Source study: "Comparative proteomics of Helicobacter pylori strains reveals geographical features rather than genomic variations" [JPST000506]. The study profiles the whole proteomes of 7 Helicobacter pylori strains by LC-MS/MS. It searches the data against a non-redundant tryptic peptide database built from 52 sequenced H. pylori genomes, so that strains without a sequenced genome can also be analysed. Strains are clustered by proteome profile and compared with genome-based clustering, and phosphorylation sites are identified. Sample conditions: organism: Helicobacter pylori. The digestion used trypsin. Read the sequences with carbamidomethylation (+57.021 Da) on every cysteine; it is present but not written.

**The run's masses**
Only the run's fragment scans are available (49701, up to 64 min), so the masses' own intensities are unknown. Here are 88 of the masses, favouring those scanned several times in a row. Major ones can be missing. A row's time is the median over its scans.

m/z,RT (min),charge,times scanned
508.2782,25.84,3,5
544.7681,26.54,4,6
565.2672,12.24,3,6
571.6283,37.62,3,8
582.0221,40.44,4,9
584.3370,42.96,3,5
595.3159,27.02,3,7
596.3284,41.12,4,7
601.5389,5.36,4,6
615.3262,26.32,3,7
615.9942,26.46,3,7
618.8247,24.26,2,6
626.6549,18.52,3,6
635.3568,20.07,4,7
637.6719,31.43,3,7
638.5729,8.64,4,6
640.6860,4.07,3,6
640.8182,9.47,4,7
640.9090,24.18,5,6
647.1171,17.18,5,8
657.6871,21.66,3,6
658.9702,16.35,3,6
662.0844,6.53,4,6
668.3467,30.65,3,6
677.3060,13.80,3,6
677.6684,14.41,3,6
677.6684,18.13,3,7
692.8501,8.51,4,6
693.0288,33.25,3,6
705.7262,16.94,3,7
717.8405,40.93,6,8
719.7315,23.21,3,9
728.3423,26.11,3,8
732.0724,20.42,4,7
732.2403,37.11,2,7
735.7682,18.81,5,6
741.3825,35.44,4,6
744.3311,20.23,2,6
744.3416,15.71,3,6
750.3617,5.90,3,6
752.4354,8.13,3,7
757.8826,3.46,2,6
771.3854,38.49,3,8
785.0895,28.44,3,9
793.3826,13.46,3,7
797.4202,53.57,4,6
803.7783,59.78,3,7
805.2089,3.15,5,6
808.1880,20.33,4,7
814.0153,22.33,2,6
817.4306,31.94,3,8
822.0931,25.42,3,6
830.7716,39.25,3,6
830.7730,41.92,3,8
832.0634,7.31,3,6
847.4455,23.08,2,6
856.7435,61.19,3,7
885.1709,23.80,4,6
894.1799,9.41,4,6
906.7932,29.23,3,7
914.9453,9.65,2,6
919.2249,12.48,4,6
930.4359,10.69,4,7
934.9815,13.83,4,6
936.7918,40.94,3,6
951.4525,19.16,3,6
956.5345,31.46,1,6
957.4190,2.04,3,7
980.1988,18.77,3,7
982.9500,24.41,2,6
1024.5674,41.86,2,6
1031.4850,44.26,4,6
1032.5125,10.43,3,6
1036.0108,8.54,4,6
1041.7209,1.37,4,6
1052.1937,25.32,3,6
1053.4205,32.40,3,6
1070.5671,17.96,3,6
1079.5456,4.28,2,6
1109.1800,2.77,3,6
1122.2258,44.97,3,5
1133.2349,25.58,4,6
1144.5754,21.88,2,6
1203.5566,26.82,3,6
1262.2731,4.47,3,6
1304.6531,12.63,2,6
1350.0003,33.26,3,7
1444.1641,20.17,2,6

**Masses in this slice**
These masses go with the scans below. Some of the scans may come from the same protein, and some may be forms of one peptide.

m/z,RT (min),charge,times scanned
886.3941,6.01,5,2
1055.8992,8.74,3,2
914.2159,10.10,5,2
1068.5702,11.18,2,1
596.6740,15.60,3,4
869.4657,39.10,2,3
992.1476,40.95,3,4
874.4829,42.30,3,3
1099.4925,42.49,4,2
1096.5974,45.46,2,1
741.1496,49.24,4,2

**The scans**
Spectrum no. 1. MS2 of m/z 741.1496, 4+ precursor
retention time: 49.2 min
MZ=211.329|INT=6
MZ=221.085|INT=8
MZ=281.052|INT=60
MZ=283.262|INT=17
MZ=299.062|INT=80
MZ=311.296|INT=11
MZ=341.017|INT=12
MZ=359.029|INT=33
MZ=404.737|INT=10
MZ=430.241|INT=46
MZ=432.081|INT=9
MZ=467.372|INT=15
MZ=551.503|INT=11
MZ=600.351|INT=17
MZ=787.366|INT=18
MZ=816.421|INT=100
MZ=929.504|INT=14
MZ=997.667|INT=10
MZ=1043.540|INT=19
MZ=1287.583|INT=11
Peak labels: no ion series assigned
Proposed sequence: no peptide assigned

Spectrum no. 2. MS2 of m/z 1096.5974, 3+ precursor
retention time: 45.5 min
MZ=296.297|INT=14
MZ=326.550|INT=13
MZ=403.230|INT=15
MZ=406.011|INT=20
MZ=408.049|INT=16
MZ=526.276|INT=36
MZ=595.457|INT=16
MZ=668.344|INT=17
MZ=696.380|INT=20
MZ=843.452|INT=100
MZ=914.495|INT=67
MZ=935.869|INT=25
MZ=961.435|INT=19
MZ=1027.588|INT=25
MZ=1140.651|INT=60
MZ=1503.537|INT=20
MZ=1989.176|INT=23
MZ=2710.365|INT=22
Peak labels: {"843.452": "y7", "914.495": "y8", "1140.651": "y10", "526.276": "y4", "1027.588": "y9", "696.380": "y6"}
Proposed sequence: ISQDGN[Deamidated]LTSMLRFMVAGVLILLAFVAFFGR (very weak); alternatively ISQDGNLTSMLRFMVAGVLILLAFVAFFGR at M+1 (very weak); alternatively ISQ[Deamidated]DGNLTSMLRFMVAGVLILLAFVAFFGR (very weak)
Source protein: NADH-quinone oxidoreductase subunit L (CV728_00990, A0A518YDS2), if the peptide is right

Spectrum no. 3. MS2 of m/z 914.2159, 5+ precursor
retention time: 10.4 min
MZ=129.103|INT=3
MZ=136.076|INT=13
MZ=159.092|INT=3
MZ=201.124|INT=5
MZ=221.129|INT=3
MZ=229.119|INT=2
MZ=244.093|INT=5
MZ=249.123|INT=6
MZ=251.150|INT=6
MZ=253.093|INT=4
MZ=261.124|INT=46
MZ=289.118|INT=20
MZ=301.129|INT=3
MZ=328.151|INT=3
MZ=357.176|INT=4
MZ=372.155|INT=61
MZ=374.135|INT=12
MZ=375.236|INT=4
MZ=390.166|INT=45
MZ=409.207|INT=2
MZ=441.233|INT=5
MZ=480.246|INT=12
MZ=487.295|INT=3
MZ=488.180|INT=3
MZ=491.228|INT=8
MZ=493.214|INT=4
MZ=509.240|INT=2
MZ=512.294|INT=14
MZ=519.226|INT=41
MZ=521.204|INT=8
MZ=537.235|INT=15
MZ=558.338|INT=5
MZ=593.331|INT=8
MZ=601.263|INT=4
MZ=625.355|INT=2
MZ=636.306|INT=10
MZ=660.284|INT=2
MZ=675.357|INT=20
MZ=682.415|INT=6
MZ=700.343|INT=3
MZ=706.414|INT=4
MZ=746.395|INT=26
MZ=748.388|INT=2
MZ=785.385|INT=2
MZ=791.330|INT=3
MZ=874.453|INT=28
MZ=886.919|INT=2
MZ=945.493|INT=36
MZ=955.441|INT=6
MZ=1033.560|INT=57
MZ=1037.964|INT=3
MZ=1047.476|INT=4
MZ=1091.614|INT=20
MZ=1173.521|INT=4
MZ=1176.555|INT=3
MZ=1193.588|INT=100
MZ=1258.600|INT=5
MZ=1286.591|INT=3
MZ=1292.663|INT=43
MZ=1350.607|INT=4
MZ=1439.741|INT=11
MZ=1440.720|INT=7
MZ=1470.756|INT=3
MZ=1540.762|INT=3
Peak labels: {"945.493": "y8", "874.453": "y7", "746.395": "y6", "675.357": "y5", "512.294": "y4", "136.076": "Imm-Y", "955.441": "b9-CH4SO", "1173.521": "b11-CH4SO", "1350.607": "b12", "375.236": "y3", "791.330": "b7", "159.092": "Imm-W", "1286.591": "b12-CH4SO", "660.284": "b6"}
Proposed sequence: RM[Oxidation]GNANMIDSMIHDGLWDAFNDYHMGITADNVAQAYHISR (very weak); alternatively RMGNANM[Oxidation]IDSMIHDGLWDAFNDYHMGITADNVAQAYHISR (very weak)
Source protein: Acetyl-CoA C-acetyltransferase (F7218_07425, A0A7K1P1U1), if the peptide is right

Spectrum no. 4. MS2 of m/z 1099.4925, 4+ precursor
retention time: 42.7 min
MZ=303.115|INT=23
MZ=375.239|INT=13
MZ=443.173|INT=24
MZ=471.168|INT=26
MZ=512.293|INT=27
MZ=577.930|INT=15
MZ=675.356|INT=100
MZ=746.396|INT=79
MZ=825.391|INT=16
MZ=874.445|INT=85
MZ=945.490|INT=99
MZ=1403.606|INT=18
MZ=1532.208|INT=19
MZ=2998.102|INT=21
Peak labels: {"675.356": "y5", "945.490": "y8", "874.445": "y7", "746.396": "y6", "512.293": "y4", "471.168": "b5-NH3", "303.115": "b3", "1532.208": "y27-NH3^2", "375.239": "y3"}
Proposed sequence: MGNANMIDSMIHDGLWDAFNDYHMGITADNVAQAYHISR (weak)
Source protein: Acetyl-CoA C-acetyltransferase (F7218_07425, A0A7K1P1U1), if the peptide is right

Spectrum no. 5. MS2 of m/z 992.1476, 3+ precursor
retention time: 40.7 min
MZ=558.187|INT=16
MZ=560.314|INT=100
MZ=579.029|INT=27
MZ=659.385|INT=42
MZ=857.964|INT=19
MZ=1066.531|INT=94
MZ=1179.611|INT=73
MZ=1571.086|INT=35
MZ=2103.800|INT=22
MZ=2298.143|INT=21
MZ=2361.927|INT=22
Peak labels: {"560.314": "y6", "1066.531": "y10", "1179.611": "y11", "659.385": "y7"}
Proposed sequence: AVAGEAHVPFFSM[Oxidation]GGSSFIEMFVGLGASR (weak)
Source protein: ATP-dependent zinc metalloprotease FtsH (ftsH, P71408), if the peptide is right

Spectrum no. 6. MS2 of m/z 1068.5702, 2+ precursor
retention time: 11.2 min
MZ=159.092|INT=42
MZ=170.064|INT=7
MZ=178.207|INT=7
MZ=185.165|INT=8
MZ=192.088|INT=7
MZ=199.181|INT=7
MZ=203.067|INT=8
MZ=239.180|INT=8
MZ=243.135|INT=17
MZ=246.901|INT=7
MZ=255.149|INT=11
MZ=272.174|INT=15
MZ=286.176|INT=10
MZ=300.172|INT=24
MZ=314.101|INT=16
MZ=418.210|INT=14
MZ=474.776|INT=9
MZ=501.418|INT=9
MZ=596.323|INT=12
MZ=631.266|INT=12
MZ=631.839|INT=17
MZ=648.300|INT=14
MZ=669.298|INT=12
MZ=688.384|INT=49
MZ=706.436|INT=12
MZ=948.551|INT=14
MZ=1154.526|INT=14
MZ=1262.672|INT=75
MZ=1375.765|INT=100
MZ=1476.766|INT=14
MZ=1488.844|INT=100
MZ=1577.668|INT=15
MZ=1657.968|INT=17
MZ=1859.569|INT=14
Peak labels: {"1488.844": "b13", "1375.765": "b12", "1262.672": "b11", "688.384": "b12^2", "159.092": "Imm-W", "300.172": "internal LW", "631.839": "b11^2", "243.135": "internal LE", "272.174": "internal LW-CO", "948.551": "b8", "648.300": "y5", "631.266": "y5-NH3", "596.323": "b10^2", "706.436": "b6", "203.067": "y2-NH3", "199.181": "a2"}
Proposed sequence: LLHTQILENEALLWIENS (strong)
Source protein: Riboflavin biosynthesis protein RibD (AA977_06675, A0A1A9HEJ9)

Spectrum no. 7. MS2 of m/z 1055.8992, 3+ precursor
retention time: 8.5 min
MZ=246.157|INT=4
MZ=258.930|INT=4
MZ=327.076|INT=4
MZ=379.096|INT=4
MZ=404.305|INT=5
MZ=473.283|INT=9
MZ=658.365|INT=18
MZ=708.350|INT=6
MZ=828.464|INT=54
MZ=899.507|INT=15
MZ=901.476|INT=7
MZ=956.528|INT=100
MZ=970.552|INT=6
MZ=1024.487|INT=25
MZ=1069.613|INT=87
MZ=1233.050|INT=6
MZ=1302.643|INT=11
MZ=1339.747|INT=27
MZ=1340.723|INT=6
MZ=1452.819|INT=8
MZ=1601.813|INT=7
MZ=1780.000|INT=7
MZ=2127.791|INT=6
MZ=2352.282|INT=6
Peak labels: {"956.528": "y10", "1069.613": "y11", "828.464": "y8", "1339.747": "y14", "658.365": "y6", "899.507": "y9", "473.283": "y4", "1452.819": "y15", "246.157": "y2"}
Proposed sequence: DALN[Deamidated]ASSLKPSDVDSVILGNVLGAGLGQNIAR (moderate); alternatively DALNASSLKPSDVDSVILGNVLGAGLGQNIAR at M+1 (very weak)
Source protein: a variant or close relative of Acetyl-CoA C-acetyltransferase (F7218_07425, A0A7K1P1U1)

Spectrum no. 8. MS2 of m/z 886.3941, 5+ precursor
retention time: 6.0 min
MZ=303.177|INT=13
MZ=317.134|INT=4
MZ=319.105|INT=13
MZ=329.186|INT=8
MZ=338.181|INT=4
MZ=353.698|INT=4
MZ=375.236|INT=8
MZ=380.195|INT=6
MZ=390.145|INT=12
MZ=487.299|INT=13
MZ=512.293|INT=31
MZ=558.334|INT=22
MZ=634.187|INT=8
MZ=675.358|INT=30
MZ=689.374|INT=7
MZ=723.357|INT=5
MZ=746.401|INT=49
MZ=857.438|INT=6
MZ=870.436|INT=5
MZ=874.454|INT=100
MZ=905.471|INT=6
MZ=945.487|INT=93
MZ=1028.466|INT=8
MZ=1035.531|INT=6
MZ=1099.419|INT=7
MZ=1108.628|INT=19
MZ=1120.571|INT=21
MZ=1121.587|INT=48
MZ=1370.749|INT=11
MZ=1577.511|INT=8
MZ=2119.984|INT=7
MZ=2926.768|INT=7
Peak labels: {"874.454": "y7", "945.487": "y8", "746.401": "y6", "512.293": "y4", "675.358": "y5", "375.236": "y3", "857.438": "y7-NH3", "723.357": "y13^2", "338.181": "y5^2"}
Proposed sequence: MGNTN[Deamidated]MIDSMIHDGLWDAFNDYHMGITADNVAQAYHISR at M+2 (very weak); alternatively MGN[Deamidated]TNMIDSMIHDGLWDAFNDYHMGITADNVAQAYHISR at M+2 (very weak); alternatively MGNTNMIDSMIHDGLWDAFN[Deamidated]DYHMGITADNVAQAYHISR at M+2 (very weak)
Source protein: a variant or close relative of Acetyl-CoA C-acetyltransferase (F7218_07425, A0A7K1P1U1), if the peptide is right

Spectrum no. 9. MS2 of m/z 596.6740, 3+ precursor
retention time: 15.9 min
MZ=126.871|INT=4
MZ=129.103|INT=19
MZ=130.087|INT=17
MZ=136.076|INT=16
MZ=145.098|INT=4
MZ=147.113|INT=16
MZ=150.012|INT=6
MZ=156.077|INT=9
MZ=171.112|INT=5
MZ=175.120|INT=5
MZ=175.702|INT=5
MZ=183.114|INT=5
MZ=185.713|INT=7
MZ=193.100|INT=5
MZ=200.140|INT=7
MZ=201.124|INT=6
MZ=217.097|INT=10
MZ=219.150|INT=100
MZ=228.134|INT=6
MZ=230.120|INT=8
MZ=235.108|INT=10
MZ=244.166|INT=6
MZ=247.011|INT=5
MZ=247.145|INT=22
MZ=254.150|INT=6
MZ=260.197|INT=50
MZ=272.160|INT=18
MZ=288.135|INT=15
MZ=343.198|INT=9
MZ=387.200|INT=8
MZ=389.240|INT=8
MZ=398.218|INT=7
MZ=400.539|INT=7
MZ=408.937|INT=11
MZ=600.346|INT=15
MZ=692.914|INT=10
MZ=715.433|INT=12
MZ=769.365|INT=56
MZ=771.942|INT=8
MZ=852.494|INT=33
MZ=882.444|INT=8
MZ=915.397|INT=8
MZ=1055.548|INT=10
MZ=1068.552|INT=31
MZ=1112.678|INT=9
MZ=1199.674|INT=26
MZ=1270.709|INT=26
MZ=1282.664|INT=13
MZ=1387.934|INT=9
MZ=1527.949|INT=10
Peak labels: {"219.150": "a2", "260.197": "y2", "852.494": "y7", "1199.674": "y10", "1270.709": "y11", "247.145": "b2", "129.103": "y1-H2O", "272.160": "internal SAI", "130.087": "y1-NH3", "147.113": "y1", "600.346": "y10^2", "715.433": "y6", "235.108": "internal FS", "217.097": "internal FS-H2O", "343.198": "internal SAIA", "387.200": "b4-H2O", "389.240": "y3", "398.218": "internal FLH", "200.140": "internal QV-CO", "254.150": "internal SAI-H2O", "228.134": "internal QV"}
Proposed sequence: VFSAIASFLHQVVELK (very strong)
Source protein: NADH-quinone oxidoreductase subunit L (CV728_00990, A0A518YDS2)

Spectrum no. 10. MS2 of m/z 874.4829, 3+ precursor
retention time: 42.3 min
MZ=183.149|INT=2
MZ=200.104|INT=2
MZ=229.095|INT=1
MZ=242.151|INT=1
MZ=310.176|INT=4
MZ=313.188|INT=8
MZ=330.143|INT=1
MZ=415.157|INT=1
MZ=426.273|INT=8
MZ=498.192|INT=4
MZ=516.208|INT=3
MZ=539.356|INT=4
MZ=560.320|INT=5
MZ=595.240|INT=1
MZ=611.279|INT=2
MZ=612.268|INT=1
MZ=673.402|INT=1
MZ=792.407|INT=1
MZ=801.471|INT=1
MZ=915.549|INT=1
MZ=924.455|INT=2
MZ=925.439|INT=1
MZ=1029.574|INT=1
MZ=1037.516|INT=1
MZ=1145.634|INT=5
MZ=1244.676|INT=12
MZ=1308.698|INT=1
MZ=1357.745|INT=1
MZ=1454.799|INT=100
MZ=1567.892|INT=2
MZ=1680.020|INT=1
Peak labels: {"1454.799": "y12", "1244.676": "y10", "313.188": "internal IQA", "426.273": "internal LIQA", "560.320": "y4", "310.176": "y2", "498.192": "b5-H2O", "516.208": "b5", "200.104": "internal QA", "1567.892": "y13", "611.279": "b6-H2O", "924.455": "b9-NH3", "415.157": "b4", "1029.574": "y8", "330.143": "internal NNT", "242.151": "internal IQ", "612.268": "b6-NH3", "1037.516": "b10-NH3", "801.471": "y6", "673.402": "y5", "229.095": "internal NN", "1357.745": "y11"}
Proposed sequence: DANNTLIQALIPISQDLQIHIYK (very strong)
Source protein: Metalloendopeptidase like protein (NCTC13338_01021, A0A377IRH3)

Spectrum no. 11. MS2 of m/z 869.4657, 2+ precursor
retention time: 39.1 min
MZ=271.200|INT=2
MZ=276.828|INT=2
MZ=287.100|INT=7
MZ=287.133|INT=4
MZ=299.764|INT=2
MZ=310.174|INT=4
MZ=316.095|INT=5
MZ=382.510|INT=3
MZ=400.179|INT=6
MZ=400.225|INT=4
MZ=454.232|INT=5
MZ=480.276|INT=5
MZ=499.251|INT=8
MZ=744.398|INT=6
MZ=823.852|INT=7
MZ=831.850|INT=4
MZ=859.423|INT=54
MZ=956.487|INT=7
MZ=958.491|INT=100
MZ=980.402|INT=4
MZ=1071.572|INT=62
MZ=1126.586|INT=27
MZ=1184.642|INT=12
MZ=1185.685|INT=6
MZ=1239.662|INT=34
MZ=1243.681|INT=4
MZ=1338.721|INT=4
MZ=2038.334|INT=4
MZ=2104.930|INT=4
Peak labels: {"1239.662": "y11", "1126.586": "y10", "499.251": "b5", "287.100": "b3", "956.487": "y8", "400.179": "b4", "1338.721": "y12", "1243.681": "b12"}
Proposed sequence: DGNLVIGLSNIFFSNK (strong)
Source protein: Disulfide isomerase (DD776_01610, A0A2T6TDQ8)

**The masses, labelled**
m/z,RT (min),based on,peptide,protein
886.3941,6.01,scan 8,MGNTN[Deamidated]MIDSMIHDGLWDAFNDYHMGITADNVAQAYHISR at M+2 (only a guess),"a variant or close relative of Acetyl-CoA C-acetyltransferase (A0A7K1P1U1), if the peptide is right"
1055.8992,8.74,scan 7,DALN[Deamidated]ASSLKPSDVDSVILGNVLGAGLGQNIAR (uncertain),a variant or close relative of Acetyl-CoA C-acetyltransferase (A0A7K1P1U1)
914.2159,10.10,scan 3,RM[Oxidation]GNANMIDSMIHDGLWDAFNDYHMGITADNVAQAYHISR (only a guess),"Acetyl-CoA C-acetyltransferase (A0A7K1P1U1), if the peptide is right"
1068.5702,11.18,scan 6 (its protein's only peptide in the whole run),LLHTQILENEALLWIENS,Riboflavin biosynthesis protein RibD (A0A1A9HEJ9) (rests on one peptide)
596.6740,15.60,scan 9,VFSAIASFLHQVVELK,NADH-quinone oxidoreductase subunit L (A0A518YDS2)
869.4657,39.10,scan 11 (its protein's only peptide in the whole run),DGNLVIGLSNIFFSNK,Disulfide isomerase (A0A2T6TDQ8) (rests on one peptide)
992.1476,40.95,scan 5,AVAGEAHVPFFSM[Oxidation]GGSSFIEMFVGLGASR (uncertain),"ftsH, if the peptide is right"
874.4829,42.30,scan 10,DANNTLIQALIPISQDLQIHIYK,Metalloendopeptidase like protein (A0A377IRH3)
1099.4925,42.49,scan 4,MGNANMIDSMIHDGLWDAFNDYHMGITADNVAQAYHISR (uncertain),"Acetyl-CoA C-acetyltransferase (A0A7K1P1U1), if the peptide is right"
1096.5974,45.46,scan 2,ISQDGN[Deamidated]LTSMLRFMVAGVLILLAFVAFFGR (only a guess),"NADH-quinone oxidoreductase subunit L (A0A518YDS2), if the peptide is right"
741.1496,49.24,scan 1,not assigned,-